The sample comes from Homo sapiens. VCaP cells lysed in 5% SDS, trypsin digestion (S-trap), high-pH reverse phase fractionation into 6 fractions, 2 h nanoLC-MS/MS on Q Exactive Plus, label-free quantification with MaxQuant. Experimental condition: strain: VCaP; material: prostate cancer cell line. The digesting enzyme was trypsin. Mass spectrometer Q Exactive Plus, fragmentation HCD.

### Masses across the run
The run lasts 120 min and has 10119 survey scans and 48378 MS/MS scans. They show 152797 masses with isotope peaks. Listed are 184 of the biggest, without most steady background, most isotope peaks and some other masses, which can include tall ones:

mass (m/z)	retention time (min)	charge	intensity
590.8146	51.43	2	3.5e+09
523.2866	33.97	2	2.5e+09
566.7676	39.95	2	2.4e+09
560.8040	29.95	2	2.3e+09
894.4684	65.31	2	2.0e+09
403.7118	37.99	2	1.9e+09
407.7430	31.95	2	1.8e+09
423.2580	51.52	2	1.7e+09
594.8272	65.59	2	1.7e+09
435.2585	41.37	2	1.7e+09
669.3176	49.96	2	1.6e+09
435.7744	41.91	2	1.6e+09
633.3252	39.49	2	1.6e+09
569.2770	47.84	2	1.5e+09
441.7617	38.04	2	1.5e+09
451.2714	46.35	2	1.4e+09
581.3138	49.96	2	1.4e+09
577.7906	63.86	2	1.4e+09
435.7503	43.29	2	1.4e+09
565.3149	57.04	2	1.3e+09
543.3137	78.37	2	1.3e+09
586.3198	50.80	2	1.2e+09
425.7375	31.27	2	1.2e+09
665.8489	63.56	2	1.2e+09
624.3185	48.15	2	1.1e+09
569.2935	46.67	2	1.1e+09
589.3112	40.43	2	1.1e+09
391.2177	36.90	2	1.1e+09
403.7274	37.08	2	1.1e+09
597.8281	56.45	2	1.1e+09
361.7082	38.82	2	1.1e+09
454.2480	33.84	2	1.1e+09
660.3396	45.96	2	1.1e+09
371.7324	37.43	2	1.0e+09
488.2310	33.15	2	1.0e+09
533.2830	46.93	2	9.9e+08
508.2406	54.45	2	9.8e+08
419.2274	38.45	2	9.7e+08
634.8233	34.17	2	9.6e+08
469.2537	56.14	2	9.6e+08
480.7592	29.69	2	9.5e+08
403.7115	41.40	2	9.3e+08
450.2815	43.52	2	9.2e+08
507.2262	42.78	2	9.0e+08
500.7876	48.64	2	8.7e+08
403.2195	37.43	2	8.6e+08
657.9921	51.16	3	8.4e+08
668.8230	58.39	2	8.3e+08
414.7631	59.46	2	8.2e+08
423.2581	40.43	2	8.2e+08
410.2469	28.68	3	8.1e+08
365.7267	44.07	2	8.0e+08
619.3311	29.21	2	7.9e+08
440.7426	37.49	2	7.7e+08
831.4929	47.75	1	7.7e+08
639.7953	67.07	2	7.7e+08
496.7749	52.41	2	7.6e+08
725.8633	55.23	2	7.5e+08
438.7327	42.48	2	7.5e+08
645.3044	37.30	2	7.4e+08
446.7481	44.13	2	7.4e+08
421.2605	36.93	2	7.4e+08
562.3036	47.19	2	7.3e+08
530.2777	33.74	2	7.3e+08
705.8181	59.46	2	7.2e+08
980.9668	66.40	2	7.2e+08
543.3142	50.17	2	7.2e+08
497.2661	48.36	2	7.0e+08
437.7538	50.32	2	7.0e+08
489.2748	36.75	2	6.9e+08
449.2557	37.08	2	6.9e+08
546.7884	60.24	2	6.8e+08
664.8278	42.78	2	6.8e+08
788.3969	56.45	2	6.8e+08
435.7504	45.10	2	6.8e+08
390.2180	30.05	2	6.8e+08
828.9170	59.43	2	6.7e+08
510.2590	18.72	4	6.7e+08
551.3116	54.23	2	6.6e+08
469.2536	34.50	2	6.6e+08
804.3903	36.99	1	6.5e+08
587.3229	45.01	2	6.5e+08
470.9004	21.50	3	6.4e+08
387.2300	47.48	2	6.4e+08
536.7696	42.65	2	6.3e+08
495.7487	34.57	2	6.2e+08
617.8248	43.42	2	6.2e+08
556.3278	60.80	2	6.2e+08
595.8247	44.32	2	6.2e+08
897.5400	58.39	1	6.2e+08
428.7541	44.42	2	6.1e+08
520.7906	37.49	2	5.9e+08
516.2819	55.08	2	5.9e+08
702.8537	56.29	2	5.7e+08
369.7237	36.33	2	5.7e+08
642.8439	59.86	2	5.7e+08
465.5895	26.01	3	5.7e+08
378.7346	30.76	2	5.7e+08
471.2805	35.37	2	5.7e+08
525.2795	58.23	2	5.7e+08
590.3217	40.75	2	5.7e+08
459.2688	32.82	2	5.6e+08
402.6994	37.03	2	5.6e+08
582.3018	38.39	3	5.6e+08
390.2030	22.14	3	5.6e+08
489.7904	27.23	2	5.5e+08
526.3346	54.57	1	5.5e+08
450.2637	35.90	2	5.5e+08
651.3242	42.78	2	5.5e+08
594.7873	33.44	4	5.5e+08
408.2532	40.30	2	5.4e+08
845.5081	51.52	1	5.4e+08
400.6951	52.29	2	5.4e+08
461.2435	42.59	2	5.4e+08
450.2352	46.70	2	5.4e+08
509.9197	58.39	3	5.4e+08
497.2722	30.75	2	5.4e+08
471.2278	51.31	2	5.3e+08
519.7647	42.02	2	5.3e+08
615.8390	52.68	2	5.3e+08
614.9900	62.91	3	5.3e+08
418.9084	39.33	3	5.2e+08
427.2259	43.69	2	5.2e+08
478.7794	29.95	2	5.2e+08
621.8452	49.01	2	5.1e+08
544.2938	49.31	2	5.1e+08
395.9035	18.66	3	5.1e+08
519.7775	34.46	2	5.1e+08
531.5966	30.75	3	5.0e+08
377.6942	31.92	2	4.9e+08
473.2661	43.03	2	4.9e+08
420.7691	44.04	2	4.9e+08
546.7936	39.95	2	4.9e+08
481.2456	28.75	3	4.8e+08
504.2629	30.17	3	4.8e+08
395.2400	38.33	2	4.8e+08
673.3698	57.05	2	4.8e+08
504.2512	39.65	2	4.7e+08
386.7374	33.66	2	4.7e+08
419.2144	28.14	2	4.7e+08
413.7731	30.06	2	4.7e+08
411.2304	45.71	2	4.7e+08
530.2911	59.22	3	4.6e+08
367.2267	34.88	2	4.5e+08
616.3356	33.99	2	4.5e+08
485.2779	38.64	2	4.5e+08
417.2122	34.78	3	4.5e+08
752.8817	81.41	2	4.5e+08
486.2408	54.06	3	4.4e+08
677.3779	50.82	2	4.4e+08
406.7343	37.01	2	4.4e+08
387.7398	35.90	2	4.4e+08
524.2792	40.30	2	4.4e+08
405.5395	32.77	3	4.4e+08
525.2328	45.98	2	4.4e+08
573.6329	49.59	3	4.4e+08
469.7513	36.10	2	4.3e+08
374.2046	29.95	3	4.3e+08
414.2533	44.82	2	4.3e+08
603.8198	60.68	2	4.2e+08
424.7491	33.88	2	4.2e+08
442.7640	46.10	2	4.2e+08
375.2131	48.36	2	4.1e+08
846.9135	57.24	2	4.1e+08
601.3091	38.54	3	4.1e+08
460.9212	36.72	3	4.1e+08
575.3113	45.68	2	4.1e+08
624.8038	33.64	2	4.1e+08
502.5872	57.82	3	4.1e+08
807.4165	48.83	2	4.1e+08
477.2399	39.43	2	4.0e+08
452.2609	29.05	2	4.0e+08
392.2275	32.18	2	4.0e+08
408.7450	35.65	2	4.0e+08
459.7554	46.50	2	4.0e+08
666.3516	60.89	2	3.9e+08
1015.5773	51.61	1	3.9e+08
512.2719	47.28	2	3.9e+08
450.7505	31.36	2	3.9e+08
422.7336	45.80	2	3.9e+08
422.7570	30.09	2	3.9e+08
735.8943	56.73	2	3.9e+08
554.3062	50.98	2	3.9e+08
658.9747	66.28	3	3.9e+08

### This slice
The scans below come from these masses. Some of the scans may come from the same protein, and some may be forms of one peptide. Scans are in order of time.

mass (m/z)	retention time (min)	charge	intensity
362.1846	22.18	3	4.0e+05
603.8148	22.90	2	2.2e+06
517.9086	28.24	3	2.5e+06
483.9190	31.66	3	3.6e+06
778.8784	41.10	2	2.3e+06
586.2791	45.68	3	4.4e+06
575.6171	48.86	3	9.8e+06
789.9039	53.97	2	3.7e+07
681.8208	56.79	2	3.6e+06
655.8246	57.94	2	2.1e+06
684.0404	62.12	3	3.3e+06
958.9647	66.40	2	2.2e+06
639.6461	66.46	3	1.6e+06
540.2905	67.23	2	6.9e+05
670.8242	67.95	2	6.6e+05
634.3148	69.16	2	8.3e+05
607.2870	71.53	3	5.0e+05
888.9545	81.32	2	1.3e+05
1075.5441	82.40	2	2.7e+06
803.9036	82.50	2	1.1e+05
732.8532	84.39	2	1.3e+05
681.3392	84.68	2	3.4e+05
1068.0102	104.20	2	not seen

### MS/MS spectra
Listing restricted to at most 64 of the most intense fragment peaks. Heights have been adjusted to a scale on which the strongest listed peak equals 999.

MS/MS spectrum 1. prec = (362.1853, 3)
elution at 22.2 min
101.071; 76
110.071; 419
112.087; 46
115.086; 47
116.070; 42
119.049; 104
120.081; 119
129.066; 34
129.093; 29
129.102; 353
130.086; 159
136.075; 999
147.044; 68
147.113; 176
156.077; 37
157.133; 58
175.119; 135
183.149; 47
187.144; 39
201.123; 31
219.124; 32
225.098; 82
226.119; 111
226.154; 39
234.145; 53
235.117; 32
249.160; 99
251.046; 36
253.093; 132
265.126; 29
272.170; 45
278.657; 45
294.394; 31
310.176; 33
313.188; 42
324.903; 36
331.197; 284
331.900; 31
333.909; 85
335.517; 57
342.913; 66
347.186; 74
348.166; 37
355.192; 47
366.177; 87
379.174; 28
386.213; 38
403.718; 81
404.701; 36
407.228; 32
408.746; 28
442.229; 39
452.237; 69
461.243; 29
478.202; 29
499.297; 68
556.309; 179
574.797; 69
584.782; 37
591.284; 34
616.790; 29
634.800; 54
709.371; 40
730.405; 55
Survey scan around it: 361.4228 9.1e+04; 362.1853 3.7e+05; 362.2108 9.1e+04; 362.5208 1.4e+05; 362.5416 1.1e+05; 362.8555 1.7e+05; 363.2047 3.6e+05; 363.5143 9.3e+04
Assigned peaks:
147.113  y1
234.145  y2
331.197  y3
556.309  y5
278.657  y5²⁺
347.186  y6²⁺
404.701  y7²⁺
461.243  y8²⁺
265.126  b4²⁺
129.102  y1-H2O
130.086  y1-NH3
313.188  y3-H2O
442.229  y4-NH3
452.237  y8-H2O²⁺
249.160  a2
225.098  internal DH-CO
226.119  internal PQ
235.117  internal HP
253.093  internal DH
366.177  internal LDH
478.202  internal DHPQ
101.071  immonium Q
110.071  immonium H
136.075  immonium Y
First choice: YLDHPQPSK 0.99
Protein: DNA polymerase lambda (POLL, Q9UGP5)

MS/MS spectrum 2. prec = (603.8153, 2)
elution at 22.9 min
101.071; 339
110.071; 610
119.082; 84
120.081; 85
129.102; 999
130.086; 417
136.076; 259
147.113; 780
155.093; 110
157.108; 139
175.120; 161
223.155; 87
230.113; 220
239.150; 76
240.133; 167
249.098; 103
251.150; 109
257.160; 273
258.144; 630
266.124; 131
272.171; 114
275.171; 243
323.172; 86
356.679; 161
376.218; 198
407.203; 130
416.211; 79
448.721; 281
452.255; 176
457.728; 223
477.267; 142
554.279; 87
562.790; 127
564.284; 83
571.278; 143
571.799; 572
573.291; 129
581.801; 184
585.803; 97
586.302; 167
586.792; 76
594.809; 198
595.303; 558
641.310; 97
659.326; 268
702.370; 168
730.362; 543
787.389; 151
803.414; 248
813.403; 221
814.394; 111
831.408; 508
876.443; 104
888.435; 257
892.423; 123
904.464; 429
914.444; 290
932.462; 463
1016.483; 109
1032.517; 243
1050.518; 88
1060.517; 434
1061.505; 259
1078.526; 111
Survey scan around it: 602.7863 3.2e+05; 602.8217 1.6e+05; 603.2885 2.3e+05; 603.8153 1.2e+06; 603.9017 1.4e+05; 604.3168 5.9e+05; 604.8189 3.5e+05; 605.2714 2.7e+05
Assigned peaks:
147.113  y1
275.171  y2
376.218  y3
477.267  y4
1050.518  y10
659.326  b6
730.362  b7
831.408  b8
416.211  b8²⁺
932.462  b9
1060.517  b10
129.102  y1-H2O
130.086  y1-NH3
257.160  y2-H2O
258.144  y2-NH3
1032.517  y10-H2O
641.310  b6-H2O
356.679  b7-H2O²⁺
813.403  b8-H2O
407.203  b8-H2O²⁺
914.444  b9-H2O
457.728  b9-H2O²⁺
702.370  a7
803.414  a8
904.464  a9
594.809  parent-H2O²⁺
595.303  parent-NH3²⁺
230.113  internal TQ
101.071  immonium Q
First choice: RWGASTATTQK 0.99
Protein: Apoptotic chromatin condensation inducer in the nucleus (ACIN1, Q9UKV3)

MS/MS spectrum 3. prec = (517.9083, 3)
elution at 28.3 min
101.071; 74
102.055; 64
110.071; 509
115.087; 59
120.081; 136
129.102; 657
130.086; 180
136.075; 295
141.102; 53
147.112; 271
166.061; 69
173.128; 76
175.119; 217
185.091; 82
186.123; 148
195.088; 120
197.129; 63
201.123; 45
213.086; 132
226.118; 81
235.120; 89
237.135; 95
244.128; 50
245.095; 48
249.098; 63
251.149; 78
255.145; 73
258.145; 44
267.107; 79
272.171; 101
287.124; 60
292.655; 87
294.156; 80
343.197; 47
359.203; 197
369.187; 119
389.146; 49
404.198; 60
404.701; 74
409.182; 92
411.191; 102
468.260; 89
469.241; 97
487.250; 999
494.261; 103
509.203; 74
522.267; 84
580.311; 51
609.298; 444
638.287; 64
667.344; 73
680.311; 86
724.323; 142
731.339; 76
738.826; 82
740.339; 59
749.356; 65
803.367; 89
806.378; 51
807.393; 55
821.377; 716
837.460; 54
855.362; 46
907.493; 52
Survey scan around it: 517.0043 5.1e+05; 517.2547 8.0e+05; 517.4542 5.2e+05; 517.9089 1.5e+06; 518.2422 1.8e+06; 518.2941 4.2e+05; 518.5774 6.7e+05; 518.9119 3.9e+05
Assigned peaks:
175.119  y1
272.171  y2
359.203  y3
522.267  y4
609.298  y5
724.323  y6
821.377  y7
411.191  y7²⁺
244.128  b2
343.197  b3
487.250  b5
292.655  b6²⁺
731.339  b7
255.145  y2-NH3
803.367  y7-H2O
226.118  b2-H2O
469.241  b5-H2O
667.344  b7-CH4SO
185.091  internal SP
213.086  internal PD
245.095  internal PM[Oxidation]
389.146  internal SGPM[Oxidation]
136.075  immonium Y
First choice: KDVSGPM[Oxidation]PDSYSPR 0.99
Protein: Valine--tRNA ligase (VARS1, P26640)

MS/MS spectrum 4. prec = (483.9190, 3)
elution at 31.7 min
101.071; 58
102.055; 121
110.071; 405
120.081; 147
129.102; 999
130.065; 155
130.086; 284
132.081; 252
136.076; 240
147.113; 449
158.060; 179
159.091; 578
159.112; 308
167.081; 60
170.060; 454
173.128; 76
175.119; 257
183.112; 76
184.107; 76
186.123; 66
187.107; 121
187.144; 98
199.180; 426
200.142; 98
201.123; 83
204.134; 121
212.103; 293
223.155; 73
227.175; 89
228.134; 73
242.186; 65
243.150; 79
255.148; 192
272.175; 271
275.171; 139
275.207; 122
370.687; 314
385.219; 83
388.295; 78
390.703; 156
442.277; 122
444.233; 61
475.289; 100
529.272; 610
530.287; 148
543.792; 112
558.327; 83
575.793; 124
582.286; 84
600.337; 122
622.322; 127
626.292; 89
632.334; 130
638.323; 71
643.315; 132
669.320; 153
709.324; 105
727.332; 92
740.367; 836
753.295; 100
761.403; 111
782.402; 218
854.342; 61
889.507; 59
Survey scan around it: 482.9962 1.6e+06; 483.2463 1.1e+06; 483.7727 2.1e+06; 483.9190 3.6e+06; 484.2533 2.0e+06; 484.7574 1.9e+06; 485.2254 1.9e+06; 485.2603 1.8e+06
Assigned peaks:
147.113  y1
275.207  y2
388.295  y3
761.403  y6
889.507  y7
575.793  y9²⁺
632.334  y10²⁺
129.102  y1-H2O
130.086  y1-NH3
543.792  y9-CH4SO²⁺
600.337  y10-CH4SO²⁺
643.315  b10-H2O²⁺
272.175  a2
102.055  immonium E
159.091  immonium W
First choice: WLNM[Oxidation]KDEELKK 0.99
Protein: Utrophin (UTRN, P46939)

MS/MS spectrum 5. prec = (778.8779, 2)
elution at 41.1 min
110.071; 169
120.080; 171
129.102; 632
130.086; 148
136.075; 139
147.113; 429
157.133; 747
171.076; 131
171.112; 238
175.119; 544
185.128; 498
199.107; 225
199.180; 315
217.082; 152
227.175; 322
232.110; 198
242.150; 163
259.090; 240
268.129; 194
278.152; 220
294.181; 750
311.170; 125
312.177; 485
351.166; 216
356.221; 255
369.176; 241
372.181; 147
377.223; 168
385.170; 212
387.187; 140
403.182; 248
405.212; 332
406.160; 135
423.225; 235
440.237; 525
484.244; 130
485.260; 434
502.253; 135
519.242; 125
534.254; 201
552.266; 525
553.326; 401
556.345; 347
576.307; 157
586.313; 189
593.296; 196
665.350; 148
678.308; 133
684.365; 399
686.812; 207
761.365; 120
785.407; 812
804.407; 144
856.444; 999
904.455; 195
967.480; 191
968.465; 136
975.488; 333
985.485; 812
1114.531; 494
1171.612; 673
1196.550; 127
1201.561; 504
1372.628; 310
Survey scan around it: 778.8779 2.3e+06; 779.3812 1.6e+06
Assigned peaks:
175.119  y1
312.177  y2
440.237  y3
553.326  y4
684.365  y5
785.407  y6
856.444  y7
985.485  y8
1114.531  y9
1201.561  y10
1372.628  y12
686.812  y12²⁺
185.128  b2
242.150  b3
967.480  y8-H2O
968.465  y8-NH3
484.244  y8-H2O²⁺
678.308  y12-NH3²⁺
157.133  a2
171.112  internal LG
217.082  internal SE
259.090  internal EE
110.071  immonium H
First choice: ALGNSEEATMLQHR 0.99
Protein: Utrophin (UTRN, P46939)

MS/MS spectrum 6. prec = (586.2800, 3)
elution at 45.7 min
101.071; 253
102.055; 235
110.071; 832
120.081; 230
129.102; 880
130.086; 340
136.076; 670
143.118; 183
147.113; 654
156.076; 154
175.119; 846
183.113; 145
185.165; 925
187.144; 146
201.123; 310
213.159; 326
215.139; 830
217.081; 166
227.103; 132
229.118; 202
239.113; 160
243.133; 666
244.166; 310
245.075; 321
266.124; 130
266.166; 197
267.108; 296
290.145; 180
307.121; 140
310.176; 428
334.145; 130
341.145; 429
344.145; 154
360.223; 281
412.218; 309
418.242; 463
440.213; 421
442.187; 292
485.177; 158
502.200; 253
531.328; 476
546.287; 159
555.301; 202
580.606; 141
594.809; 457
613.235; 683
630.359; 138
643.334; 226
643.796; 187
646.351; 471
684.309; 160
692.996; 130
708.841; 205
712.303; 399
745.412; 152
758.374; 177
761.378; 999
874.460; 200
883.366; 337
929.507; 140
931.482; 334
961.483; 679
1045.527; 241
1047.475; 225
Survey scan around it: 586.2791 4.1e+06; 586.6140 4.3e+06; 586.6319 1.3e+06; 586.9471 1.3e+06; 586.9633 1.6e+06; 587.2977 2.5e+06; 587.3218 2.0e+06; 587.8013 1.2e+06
Assigned peaks:
175.119  y1
290.145  y2
418.242  y3
531.328  y4
266.166  y4²⁺
646.351  y5
761.378  y6
874.460  y7
931.482  y8
1045.527  y9
267.108  b2
485.177  b3
613.235  b4
307.121  b4²⁺
712.303  b5
883.366  b7
442.187  b7²⁺
239.113  a2
684.309  a5
580.606  parent-NH3³⁺
344.145  internal LDD
101.071  immonium Q
102.055  immonium E
110.071  immonium H
First choice: HEW[Dioxidation]QVNGLDDIKDR 0.90
Protein: Cofilin-2 (CFL2, Q9Y281)

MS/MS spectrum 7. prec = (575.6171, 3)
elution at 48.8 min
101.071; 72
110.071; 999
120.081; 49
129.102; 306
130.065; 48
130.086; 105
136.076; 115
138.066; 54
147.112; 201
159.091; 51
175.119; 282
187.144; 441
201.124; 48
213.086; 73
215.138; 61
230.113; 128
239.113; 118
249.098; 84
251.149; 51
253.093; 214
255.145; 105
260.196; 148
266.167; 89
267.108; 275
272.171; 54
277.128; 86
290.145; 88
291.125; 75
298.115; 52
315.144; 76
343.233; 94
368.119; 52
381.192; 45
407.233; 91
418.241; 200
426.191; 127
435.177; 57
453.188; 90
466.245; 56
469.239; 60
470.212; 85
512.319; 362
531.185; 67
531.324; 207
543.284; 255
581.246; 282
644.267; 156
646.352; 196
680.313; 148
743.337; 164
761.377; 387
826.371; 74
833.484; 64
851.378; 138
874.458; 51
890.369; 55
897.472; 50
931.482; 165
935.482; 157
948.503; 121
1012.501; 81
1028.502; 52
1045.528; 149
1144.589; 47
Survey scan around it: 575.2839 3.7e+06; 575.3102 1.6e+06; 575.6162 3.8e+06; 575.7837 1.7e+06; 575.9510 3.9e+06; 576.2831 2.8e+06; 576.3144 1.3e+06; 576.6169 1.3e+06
Against scan 6, the neutral mass is about 31.99 Da lighter. Shared peaks include that scan's y3, y4, y4²⁺, y5, y6, y7, y8 and y9. Shifted by that mass, divided by the ion's charge: that scan's b3 to 453.188, b4 to 581.246, b4²⁺ to 291.125, b5 to 680.313, b7 to 851.378.
Assigned peaks:
175.119  y1
290.145  y2
418.241  y3
531.324  y4
266.167  y4²⁺
646.352  y5
761.377  y6
381.192  y6²⁺
874.458  y7
931.482  y8
466.245  y8²⁺
1045.528  y9
1144.589  y10
267.108  b2
453.188  b3
581.246  b4
291.125  b4²⁺
680.313  b5
851.378  b7
426.191  b7²⁺
1028.502  y9-NH3
249.098  b2-H2O
435.177  b3-H2O
239.113  a2
315.144  internal WQ
101.071  immonium Q
110.071  immonium H
159.091  immonium W
First choice: HEWQVNGLDDIKDR 0.99
Protein: Cofilin-2 (CFL2, Q9Y281)
Probable co-eluting peptide: HDDYLVM[Oxidation]LK, charge 2, m/z 575.28; its peaks: y1 147.112, b2 253.093, y2 260.196, b3 368.119, y3 407.233, b4 531.185, b5 644.267, b6 743.337, b7 890.369, y7 897.472, y8 1012.501

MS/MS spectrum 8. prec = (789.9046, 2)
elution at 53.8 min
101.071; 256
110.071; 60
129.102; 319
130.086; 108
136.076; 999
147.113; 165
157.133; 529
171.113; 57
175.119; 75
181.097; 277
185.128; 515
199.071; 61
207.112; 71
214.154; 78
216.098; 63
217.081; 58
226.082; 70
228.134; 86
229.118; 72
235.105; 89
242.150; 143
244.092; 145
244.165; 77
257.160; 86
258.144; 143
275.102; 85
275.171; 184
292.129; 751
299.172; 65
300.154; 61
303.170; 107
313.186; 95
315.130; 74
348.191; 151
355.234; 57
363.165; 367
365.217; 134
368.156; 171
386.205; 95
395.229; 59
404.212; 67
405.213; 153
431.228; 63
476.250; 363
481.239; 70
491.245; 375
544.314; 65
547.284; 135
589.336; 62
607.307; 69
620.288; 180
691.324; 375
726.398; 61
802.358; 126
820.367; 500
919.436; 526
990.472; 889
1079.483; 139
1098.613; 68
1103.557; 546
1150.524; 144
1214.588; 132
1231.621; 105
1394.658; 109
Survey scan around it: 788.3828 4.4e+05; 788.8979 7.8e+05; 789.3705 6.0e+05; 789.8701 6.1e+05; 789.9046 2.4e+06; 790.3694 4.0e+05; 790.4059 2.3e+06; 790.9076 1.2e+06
Assigned peaks:
147.113  y1
275.171  y2
404.212  y3
491.245  y4
620.288  y5
691.324  y6
820.367  y7
919.436  y8
990.472  y9
1103.557  y10
1231.621  y11
185.128  b2
348.191  b3
476.250  b4
589.336  b5
129.102  y1-H2O
130.086  y1-NH3
257.160  y2-H2O
258.144  y2-NH3
386.205  y3-H2O
802.358  y7-H2O
1214.588  y11-NH3
607.307  y11-H2O²⁺
157.133  a2
171.113  internal AV
199.071  internal ES-H2O
214.154  internal QL-CO
217.081  internal ES
229.118  internal VE
242.150  internal QL
292.129  internal YQ
300.154  internal AVE
313.186  internal QLA
363.165  internal AYQ
405.213  internal YQL
101.071  immonium Q
136.076  immonium Y
First choice: IAYQLAVEAESEQK 0.99
Protein: Coatomer subunit beta' (COPB2, P35606)

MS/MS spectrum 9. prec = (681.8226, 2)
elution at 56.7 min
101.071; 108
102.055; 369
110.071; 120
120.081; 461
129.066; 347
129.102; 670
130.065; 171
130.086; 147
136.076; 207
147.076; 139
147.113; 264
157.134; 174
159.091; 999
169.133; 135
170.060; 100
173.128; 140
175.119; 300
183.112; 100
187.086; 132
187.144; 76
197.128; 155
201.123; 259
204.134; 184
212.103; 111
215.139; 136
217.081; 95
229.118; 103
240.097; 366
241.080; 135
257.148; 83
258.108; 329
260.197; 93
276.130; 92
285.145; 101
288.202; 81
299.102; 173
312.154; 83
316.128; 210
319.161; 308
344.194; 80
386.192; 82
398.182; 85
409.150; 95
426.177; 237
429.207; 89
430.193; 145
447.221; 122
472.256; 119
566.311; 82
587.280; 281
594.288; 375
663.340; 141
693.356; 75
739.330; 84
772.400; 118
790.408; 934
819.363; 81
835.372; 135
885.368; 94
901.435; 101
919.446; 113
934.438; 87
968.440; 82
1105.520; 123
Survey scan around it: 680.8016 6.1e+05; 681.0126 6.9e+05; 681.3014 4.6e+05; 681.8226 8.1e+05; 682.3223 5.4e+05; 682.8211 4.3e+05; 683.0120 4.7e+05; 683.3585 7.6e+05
Assigned peaks:
147.113  y1
204.134  y2
319.161  y3
447.221  y4
594.288  y5
693.356  y6
790.408  y7
919.446  y8
1105.520  y9
258.108  b2
129.102  y1-H2O
130.086  y1-NH3
429.207  y4-H2O
430.193  y4-NH3
901.435  y8-H2O
240.097  b2-H2O
241.080  b2-NH3
426.177  b3-H2O
102.055  a1
169.133  internal PV-CO
197.128  internal PV
316.128  internal WE
344.194  internal PVF
472.256  internal PVFQ
587.280  internal PVFQN[Deamidated]
101.071  immonium Q
120.081  immonium F
159.091  immonium W
First choice: EQWEPVFQN[Deamidated]GK 0.99
Protein: Protein FRG1 (FRG1, Q14331)

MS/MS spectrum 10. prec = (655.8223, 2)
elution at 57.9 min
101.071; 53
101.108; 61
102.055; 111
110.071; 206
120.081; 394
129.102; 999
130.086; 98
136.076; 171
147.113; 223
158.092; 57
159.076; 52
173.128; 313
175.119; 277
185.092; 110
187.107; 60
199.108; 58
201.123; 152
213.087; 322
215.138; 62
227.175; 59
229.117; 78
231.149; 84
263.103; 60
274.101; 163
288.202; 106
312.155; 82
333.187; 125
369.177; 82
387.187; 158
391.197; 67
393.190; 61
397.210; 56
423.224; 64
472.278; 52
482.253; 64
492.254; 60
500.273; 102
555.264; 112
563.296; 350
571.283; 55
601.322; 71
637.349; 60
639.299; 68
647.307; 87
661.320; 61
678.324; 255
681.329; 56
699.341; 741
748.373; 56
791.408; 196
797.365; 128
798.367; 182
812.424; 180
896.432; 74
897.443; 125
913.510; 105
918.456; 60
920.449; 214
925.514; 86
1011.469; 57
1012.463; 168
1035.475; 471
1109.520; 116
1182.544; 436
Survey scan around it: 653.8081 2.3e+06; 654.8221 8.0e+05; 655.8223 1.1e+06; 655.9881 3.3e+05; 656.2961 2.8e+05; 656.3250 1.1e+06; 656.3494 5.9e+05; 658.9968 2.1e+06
Assigned peaks:
175.119  y1
393.190  y3
492.254  y4
563.296  y5
678.324  y6
791.408  y7
920.449  y8
1035.475  y9
1182.544  y10
391.197  b3
918.456  b8
158.092  y1-NH3
101.108  a1
647.307  parent-NH3²⁺
102.055  immonium E
120.081  immonium F
First choice: KFDELDAVMSR 0.99
Protein: MARVEL domain-containing protein 2 (MARVELD2, Q8N4S9)

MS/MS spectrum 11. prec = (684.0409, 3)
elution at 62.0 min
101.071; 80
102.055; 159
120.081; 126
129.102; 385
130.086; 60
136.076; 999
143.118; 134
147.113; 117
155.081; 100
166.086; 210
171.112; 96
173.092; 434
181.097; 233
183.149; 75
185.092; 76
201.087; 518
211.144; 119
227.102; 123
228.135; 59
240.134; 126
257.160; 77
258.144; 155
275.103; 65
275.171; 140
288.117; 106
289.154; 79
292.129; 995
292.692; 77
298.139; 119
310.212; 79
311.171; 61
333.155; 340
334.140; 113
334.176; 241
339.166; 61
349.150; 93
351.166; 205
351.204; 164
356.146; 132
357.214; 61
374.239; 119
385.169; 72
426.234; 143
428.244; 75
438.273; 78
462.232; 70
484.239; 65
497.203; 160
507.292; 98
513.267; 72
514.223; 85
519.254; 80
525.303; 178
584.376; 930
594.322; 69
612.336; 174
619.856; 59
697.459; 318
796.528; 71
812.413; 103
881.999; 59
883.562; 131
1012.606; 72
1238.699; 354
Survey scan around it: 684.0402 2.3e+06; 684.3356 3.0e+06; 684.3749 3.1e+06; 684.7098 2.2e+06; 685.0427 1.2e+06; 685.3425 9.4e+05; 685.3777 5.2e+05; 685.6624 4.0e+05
Assigned peaks:
147.113  y1
275.171  y2
374.239  y3
584.376  y5
292.692  y5²⁺
697.459  y6
796.528  y7
883.562  y8
1012.606  y9
1238.699  y11
619.856  y11²⁺
881.999  y16²⁺
201.087  b2
288.117  b3
385.169  b4
812.413  b8
129.102  y1-H2O
130.086  y1-NH3
257.160  y2-H2O
258.144  y2-NH3
357.214  y3-NH3
173.092  a2
298.139  internal PAE
310.212  internal VLP
356.146  internal PEE
426.234  internal PAEK
438.273  internal PLVQ
525.303  internal PAEKV
101.071  immonium Q
102.055  immonium E
First choice: AESPAEKVPEESVLPLVQK 0.99
Protein: Apoptotic chromatin condensation inducer in the nucleus (ACIN1, Q9UKV3)

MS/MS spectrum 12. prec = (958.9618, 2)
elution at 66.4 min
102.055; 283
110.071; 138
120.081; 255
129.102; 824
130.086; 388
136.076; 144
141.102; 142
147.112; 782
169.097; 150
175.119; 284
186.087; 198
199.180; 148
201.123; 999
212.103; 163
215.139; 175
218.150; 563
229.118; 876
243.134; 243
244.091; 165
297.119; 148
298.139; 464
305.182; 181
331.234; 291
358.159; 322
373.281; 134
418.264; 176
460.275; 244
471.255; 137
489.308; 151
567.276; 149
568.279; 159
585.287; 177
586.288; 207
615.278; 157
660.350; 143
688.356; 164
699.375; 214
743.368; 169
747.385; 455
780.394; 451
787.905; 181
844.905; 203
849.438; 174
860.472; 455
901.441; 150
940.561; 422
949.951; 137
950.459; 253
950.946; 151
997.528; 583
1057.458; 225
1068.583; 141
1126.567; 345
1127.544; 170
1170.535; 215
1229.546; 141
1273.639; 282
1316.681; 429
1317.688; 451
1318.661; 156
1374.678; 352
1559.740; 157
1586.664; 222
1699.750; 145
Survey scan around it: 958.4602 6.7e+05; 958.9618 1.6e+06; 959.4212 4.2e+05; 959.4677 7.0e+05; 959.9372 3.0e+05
Assigned peaks:
147.112  y1
218.150  y2
331.234  y3
460.275  y4
660.350  y6
747.385  y7
860.472  y8
997.528  y9
1126.567  y10
1273.639  y11
1374.678  y12
1559.740  y14
780.394  y14²⁺
844.905  y15²⁺
901.441  y16²⁺
229.118  b2
358.159  b3
1057.458  b9
1170.535  b10
1699.750  b15
129.102  y1-H2O
130.086  y1-NH3
743.368  y13-NH3²⁺
201.123  a2
949.951  parent-H2O²⁺
950.459  parent-NH3²⁺
186.087  internal GQ
215.139  internal LE-CO
243.134  internal LE
102.055  immonium E
110.071  immonium H
120.081  immonium F
First choice: DLEGQTFEHLSAEELAK 0.99
Protein: Deubiquitinase MYSM1 (MYSM1, Q5VVJ2)

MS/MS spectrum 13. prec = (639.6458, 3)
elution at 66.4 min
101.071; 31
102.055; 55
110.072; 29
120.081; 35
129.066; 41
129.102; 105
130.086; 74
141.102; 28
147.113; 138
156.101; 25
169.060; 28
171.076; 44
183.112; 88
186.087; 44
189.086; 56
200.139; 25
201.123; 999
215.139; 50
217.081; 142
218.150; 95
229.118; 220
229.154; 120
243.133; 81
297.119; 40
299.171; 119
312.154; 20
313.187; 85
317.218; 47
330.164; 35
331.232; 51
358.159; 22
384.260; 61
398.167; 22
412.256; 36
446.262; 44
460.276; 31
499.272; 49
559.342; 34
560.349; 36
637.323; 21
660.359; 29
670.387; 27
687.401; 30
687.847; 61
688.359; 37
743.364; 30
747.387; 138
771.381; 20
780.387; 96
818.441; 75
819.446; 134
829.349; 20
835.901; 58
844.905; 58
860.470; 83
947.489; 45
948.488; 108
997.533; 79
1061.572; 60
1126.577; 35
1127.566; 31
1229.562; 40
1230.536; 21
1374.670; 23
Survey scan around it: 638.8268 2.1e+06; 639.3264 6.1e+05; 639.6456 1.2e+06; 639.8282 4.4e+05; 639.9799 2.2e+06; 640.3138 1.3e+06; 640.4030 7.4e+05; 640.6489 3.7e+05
The same neutral mass as scan 12, at another charge and at about the same time. Shared peaks include scan 12's y4, y6, y7, y8, y9, y10, y14²⁺ and y15²⁺.
Assigned peaks:
147.113  y1
218.150  y2
331.232  y3
460.276  y4
660.359  y6
747.387  y7
860.470  y8
997.533  y9
499.272  y9²⁺
1126.577  y10
637.323  y11²⁺
687.847  y12²⁺
780.387  y14²⁺
844.905  y15²⁺
229.118  b2
358.159  b3
129.102  y1-H2O
130.086  y1-NH3
200.139  y2-H2O
743.364  y13-NH3²⁺
771.381  y14-H2O²⁺
835.901  y15-H2O²⁺
201.123  a2
330.164  a3
186.087  internal GQ
215.139  internal LE-CO
243.133  internal LE
101.071  immonium Q
102.055  immonium E
110.072  immonium H
120.081  immonium F
First choice: DLEGQTFEHLSAEELAK 0.99
Protein: Deubiquitinase MYSM1 (MYSM1, Q5VVJ2)
Probable co-eluting peptide: TDLEMQIEGLK, charge 2, m/z 638.83; its peaks: b2 217.081, y3 317.218, y4 446.262, y5 559.342, y6 687.401, y7 818.441, y8 947.489

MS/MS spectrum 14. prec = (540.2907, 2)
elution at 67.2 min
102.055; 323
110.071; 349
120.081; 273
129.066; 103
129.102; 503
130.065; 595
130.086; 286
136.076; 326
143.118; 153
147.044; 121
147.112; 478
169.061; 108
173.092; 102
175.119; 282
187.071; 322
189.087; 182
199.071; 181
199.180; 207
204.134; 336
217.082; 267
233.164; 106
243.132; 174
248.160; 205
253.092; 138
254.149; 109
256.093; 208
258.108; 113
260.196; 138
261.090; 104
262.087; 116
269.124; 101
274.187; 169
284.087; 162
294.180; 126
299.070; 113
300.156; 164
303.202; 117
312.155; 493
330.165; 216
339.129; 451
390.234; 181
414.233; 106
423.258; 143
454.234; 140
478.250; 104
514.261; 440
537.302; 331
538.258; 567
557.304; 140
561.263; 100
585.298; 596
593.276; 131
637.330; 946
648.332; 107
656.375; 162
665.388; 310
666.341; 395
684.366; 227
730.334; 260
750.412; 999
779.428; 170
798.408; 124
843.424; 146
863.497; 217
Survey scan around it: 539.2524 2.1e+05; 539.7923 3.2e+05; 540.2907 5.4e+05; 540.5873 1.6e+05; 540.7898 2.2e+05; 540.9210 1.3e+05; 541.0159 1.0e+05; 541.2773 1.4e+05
Assigned peaks:
175.119  y1
538.258  y4
637.330  y5
750.412  y6
863.497  y7
217.082  b2
330.165  b3
199.071  b2-H2O
312.155  b3-H2O
189.087  a2
102.055  immonium E
120.081  immonium F
First choice: DTILVSFER 0.99
Protein: Mitogen-activated protein kinase kinase kinase kinase 2 (MAP4K2, Q12851)

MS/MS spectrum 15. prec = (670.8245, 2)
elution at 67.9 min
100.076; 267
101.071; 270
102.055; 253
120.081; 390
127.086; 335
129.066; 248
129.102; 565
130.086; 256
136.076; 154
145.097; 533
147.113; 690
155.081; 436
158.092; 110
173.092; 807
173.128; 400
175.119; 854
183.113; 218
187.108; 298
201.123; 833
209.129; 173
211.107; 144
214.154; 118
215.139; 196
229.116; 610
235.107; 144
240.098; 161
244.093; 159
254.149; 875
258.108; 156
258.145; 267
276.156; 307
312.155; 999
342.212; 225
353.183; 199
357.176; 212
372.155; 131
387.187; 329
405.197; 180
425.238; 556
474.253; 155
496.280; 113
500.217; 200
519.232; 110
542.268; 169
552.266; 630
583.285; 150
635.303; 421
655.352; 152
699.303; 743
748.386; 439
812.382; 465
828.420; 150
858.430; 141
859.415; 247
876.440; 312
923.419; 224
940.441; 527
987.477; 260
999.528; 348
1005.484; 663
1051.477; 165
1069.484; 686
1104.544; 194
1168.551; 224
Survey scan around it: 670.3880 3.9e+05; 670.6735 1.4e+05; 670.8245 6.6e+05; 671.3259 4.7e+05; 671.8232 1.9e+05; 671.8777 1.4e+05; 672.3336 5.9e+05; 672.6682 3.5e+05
Assigned peaks:
147.113  y1
276.156  y2
405.197  y3
552.266  y4
699.303  y5
812.382  y6
940.441  y7
1069.484  y8
1168.551  y9
635.303  y10²⁺
173.092  b2
129.102  y1-H2O
130.086  y1-NH3
258.145  y2-H2O
387.187  y3-H2O
748.386  y6-CH4SO
876.440  y7-CH4SO
923.419  y7-NH3
1005.484  y8-CH4SO
1051.477  y8-H2O
155.081  b2-H2O
254.149  b3-H2O
145.097  a2
173.128  internal TV-CO
183.113  internal TV-H2O
201.123  internal TV
211.107  internal VE-H2O
229.116  internal VE
240.098  internal EQ-H2O
258.108  internal EQ
357.176  internal VEQ
101.071  immonium Q
102.055  immonium E
120.081  immonium F
First choice: ATVEQLM[Oxidation]FEEK 0.99
Protein: Rab GTPase-binding effector protein 1 (RABEP1, Q15276)

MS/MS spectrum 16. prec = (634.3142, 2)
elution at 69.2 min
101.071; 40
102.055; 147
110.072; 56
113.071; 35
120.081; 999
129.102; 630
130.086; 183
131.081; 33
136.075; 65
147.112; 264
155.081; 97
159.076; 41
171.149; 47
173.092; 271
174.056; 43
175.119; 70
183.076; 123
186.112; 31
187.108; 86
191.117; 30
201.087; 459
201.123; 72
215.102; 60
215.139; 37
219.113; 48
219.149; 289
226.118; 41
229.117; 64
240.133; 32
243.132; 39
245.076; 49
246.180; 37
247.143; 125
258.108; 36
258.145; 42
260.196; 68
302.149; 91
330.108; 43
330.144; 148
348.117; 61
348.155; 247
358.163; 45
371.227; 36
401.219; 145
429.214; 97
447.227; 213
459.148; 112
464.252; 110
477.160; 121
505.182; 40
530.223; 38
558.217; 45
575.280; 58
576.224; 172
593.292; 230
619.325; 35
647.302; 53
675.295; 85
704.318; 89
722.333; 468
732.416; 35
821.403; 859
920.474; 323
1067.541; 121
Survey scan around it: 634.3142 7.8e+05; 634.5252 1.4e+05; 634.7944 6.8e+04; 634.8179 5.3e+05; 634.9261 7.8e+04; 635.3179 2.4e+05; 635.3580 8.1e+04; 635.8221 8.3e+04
Assigned peaks:
147.112  y1
246.180  y2
464.252  y3
593.292  y4
722.333  y5
821.403  y6
920.474  y7
1067.541  y8
201.087  b2
348.155  b3
447.227  b4
129.102  y1-H2O
130.086  y1-NH3
575.280  y4-H2O
704.318  y5-H2O
183.076  b2-H2O
330.144  b3-H2O
429.214  b4-H2O
102.055  a1
173.092  a2
191.117  internal AF-CO
201.123  internal VE-CO
219.113  internal AF
219.149  internal FV-CO
229.117  internal VE
247.143  internal FV
330.108  internal EW[Dioxidation]-H2O
348.117  internal EW[Dioxidation]
358.163  internal VEE
459.148  internal EEW[Dioxidation]-H2O
477.160  internal EEW[Dioxidation]
120.081  immonium F
First choice: EAFVVEEW[Dioxidation]VK 0.90
Protein: Coatomer subunit beta' (COPB2, P35606)

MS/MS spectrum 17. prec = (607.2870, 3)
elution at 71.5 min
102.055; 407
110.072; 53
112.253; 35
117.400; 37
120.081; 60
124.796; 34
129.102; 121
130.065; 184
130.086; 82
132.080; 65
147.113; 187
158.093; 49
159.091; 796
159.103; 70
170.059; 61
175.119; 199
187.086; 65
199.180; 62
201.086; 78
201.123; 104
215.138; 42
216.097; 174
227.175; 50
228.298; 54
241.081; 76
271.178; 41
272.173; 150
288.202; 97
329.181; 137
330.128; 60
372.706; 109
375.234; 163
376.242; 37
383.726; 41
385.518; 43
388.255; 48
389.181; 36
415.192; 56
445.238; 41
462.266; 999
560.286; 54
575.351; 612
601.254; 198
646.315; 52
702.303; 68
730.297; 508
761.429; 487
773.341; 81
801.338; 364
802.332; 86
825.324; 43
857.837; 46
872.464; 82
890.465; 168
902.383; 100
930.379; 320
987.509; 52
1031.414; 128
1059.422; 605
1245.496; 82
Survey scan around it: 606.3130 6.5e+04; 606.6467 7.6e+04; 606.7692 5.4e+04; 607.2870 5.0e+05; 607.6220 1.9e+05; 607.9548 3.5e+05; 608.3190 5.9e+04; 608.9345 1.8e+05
Assigned peaks:
175.119  y1
288.202  y2
375.234  y3
462.266  y4
575.351  y5
761.429  y6
890.465  y7
415.192  b3
601.254  b5
730.297  b6
801.338  b7
930.379  b8
1059.422  b9
1245.496  b10
158.093  y1-NH3
271.178  y2-NH3
445.238  y4-NH3
372.706  y6-NH3²⁺
872.464  y7-H2O
702.303  a6
773.341  a7
902.383  a8
201.086  internal EA
201.123  internal LS
330.128  internal EEA
102.055  immonium E
159.091  immonium W
First choice: REEGEEAEEWLSSLR 0.99
Protein: DNA polymerase lambda (POLL, Q9UGP5)

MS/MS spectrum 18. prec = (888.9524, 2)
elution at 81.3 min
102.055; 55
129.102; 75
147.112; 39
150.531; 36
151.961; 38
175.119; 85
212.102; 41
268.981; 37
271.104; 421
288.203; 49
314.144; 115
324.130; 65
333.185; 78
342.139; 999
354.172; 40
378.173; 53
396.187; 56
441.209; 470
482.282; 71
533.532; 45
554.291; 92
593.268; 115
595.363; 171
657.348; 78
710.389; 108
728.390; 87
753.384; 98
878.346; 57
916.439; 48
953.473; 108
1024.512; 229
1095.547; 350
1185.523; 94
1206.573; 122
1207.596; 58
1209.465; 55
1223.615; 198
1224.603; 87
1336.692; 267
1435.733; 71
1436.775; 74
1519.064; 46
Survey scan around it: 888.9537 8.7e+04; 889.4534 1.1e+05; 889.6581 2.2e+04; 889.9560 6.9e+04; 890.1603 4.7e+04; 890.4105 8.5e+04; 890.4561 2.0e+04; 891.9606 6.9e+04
Assigned peaks:
175.119  y1
288.203  y2
482.282  y4
595.363  y5
710.389  y6
953.473  y8
1024.512  y9
1095.547  y10
1223.615  y11
1336.692  y12
271.104  b2
342.139  b3
441.209  b4
554.291  b5
753.384  b7
1206.573  y11-NH3
324.130  b3-H2O
314.144  a3
First choice: [Formyl]-QNAVLQAAQDDLGHLR 0.90
Protein: Rab GTPase-binding effector protein 1 (RABEP1, Q15276)

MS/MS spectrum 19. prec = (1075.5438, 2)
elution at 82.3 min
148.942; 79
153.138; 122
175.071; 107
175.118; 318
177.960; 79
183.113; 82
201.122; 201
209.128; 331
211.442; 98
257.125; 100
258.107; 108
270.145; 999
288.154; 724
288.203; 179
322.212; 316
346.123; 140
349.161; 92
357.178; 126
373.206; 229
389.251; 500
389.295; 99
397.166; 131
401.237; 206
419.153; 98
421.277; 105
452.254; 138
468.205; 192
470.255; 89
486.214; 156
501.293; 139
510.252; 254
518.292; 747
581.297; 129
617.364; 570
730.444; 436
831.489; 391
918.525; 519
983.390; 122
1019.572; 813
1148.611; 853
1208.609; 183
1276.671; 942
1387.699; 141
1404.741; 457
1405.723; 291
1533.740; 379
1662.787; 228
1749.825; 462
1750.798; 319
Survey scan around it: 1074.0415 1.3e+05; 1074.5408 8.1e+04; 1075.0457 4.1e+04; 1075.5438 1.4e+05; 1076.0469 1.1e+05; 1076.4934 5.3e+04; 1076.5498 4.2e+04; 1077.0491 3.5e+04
Assigned peaks:
175.118  y1
288.203  y2
389.251  y3
518.292  y4
617.364  y5
730.444  y6
831.489  y7
918.525  y8
1019.572  y9
1148.611  y10
1276.671  y11
1404.741  y12
1749.825  y15
175.071  b2
288.154  b3
401.237  b4
1533.740  b14
1387.699  y12-NH3
270.145  b3-H2O
470.255  b5-H2O
183.113  internal SL-H2O
201.122  internal SL
257.125  internal QQ
258.107  internal EQ
346.123  internal SEE
First choice: SSLLSEEQQETSTLVETIR 0.99
Protein: DENN domain-containing protein 4C (DENND4C, Q5VZ89)

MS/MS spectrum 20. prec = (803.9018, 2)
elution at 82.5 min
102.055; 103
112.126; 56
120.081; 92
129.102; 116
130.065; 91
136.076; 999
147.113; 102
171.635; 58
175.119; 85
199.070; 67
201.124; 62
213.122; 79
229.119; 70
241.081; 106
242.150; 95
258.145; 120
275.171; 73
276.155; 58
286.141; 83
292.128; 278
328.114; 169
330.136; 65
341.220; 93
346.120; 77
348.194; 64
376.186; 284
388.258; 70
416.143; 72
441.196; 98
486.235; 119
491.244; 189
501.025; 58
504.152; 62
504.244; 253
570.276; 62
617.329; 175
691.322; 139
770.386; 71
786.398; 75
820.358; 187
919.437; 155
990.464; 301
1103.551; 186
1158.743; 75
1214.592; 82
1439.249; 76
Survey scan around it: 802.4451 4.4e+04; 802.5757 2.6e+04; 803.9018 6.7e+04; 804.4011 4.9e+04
Against scan 8, this peptide measures about 27.99 Da heavier. The peaks in common include scan 8's y1, y2, y4, y6, y7, y8, y9 and y10. Shifted by that mass: scan 8's b2 to 213.122, b3 to 376.186, b4 to 504.244, b5 to 617.329.
Assigned peaks:
147.113  y1
275.171  y2
491.244  y4
691.322  y6
820.358  y7
919.437  y8
990.464  y9
1103.551  y10
213.122  b2
376.186  b3
504.244  b4
617.329  b5
129.102  y1-H2O
258.145  y2-NH3
1214.592  y11-NH3
486.235  b4-H2O
348.194  a3
201.124  internal VE-CO
229.119  internal VE
242.150  internal QL
292.128  internal YQ
102.055  immonium E
136.076  immonium Y
First choice: [Formyl]-IAYQLAVEAESEQK 0.85
Protein: Coatomer subunit beta' (COPB2, P35606)

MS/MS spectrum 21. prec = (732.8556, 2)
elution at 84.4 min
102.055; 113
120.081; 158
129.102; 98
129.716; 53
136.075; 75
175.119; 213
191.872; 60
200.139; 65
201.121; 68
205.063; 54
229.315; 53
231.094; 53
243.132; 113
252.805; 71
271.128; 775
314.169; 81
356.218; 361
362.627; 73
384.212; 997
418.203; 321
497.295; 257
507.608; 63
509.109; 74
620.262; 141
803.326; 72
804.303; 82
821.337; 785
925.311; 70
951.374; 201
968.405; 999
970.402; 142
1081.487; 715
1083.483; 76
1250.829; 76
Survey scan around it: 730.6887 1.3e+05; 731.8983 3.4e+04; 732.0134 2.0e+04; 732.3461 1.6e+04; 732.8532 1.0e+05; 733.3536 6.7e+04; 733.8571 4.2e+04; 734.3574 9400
Assigned peaks:
175.119  y1
418.203  y3
620.262  y5
821.337  y7
968.405  y8
1081.487  y9
271.128  b2
384.212  b3
497.295  b4
803.326  y7-H2O
804.303  y7-NH3
951.374  y8-NH3
243.132  a2
356.218  a3
102.055  immonium E
120.081  immonium F
First choice: [Formyl]-ELILFSNSDNER 0.90
Protein: DNA topoisomerase 2-beta (TOP2B, Q02880) (or a close relative)

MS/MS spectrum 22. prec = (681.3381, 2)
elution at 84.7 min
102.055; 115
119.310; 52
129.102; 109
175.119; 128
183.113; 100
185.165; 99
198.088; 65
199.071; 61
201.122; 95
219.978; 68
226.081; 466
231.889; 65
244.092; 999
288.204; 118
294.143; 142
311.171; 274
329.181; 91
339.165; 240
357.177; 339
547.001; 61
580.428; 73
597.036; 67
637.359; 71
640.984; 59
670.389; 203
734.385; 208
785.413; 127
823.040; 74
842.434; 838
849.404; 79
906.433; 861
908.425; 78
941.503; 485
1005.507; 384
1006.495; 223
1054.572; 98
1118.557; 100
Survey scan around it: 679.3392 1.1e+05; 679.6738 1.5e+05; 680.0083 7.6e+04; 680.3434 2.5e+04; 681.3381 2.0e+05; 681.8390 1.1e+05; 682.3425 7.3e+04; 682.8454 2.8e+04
Assigned peaks:
175.119  y1
288.204  y2
734.385  y6
906.433  y8
1005.507  y9
244.092  b2
357.177  b3
670.389  y6-CH4SO
785.413  y7-CH4SO
842.434  y8-CH4SO
941.503  y9-CH4SO
226.081  b2-H2O
339.165  b3-H2O
102.055  a1
329.181  a3
First choice: ENIVGDAM[Oxidation]EVLR 0.99
Protein: Probable E3 ubiquitin-protein ligase HERC4 (HERC4, Q5GLZ8)

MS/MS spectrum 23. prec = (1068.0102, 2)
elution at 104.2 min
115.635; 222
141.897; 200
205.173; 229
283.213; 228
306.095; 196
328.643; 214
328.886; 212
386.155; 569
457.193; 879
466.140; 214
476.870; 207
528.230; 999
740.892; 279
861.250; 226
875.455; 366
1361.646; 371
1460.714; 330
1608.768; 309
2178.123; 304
Assigned peaks:
875.455  y7
1361.646  y11
1460.714  y12
386.155  b3
457.193  b4
528.230  b5
First choice: [Formyl]-EDLAAFVEELDKVESQER 0.40
Protein: DNA topoisomerase 2-beta (TOP2B, Q02880), if the peptide is right

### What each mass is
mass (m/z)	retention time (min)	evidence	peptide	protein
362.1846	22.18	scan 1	YLDHPQPSK	POLL
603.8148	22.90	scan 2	RWGASTATTQK	ACIN1
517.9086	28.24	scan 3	KDVSGPM[Oxidation]PDSYSPR	VARS1
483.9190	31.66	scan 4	WLNM[Oxidation]KDEELKK	UTRN
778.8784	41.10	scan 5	ALGNSEEATMLQHR	UTRN
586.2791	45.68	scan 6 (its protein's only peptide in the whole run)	HEW[Dioxidation]QVNGLDDIKDR	CFL2 (rests on one peptide)
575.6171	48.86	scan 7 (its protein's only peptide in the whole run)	HEWQVNGLDDIKDR	CFL2 (rests on one peptide)
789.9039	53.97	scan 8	IAYQLAVEAESEQK	COPB2
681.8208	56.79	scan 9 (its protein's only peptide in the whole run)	EQWEPVFQN[Deamidated]GK	FRG1 (rests on one peptide)
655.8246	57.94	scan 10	KFDELDAVMSR	MARVELD2
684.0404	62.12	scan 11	AESPAEKVPEESVLPLVQK	ACIN1
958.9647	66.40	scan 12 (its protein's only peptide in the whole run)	DLEGQTFEHLSAEELAK	MYSM1 (rests on one peptide)
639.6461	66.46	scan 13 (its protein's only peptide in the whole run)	DLEGQTFEHLSAEELAK	MYSM1 (rests on one peptide)
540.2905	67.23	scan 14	DTILVSFER	MAP4K2
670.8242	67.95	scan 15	ATVEQLM[Oxidation]FEEK	RABEP1
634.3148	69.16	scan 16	EAFVVEEW[Dioxidation]VK	COPB2
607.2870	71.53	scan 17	REEGEEAEEWLSSLR	POLL
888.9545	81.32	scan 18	[Formyl]-QNAVLQAAQDDLGHLR	RABEP1
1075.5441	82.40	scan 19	SSLLSEEQQETSTLVETIR	DENND4C
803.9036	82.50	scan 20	[Formyl]-IAYQLAVEAESEQK	COPB2
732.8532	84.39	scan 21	[Formyl]-ELILFSNSDNER	TOP2B (or a close relative)
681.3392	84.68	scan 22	ENIVGDAM[Oxidation]EVLR	HERC4
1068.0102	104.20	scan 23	[Formyl]-EDLAAFVEELDKVESQER (only a guess)	TOP2B, if the peptide is right

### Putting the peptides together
- Scans 1 and 17: 2 peptides of DNA polymerase lambda (POLL, Q9UGP5). These scans cover residues 31-45 and 138-146 of its 575 residues.
- Scans 2 and 11: 2 peptides of Apoptotic chromatin condensation inducer in the nucleus (ACIN1, Q9UKV3). These scans cover residues 488-506 and 850-860 of its 1341 residues.
- Scans 4 and 5: 2 peptides of Utrophin (UTRN, P46939). These scans cover residues 2519-2532 and 2574-2584 of its 3433 residues.
- Scans 8, 16 and 20: 2 peptides of Coatomer subunit beta' (COPB2, P35606). These scans cover residues 656-669 and 803-812 of its 906 residues.
- Scans 15 and 18: 2 peptides of Rab GTPase-binding effector protein 1 (RABEP1, Q15276). These scans cover residues 60-75 and 791-801 of its 862 residues.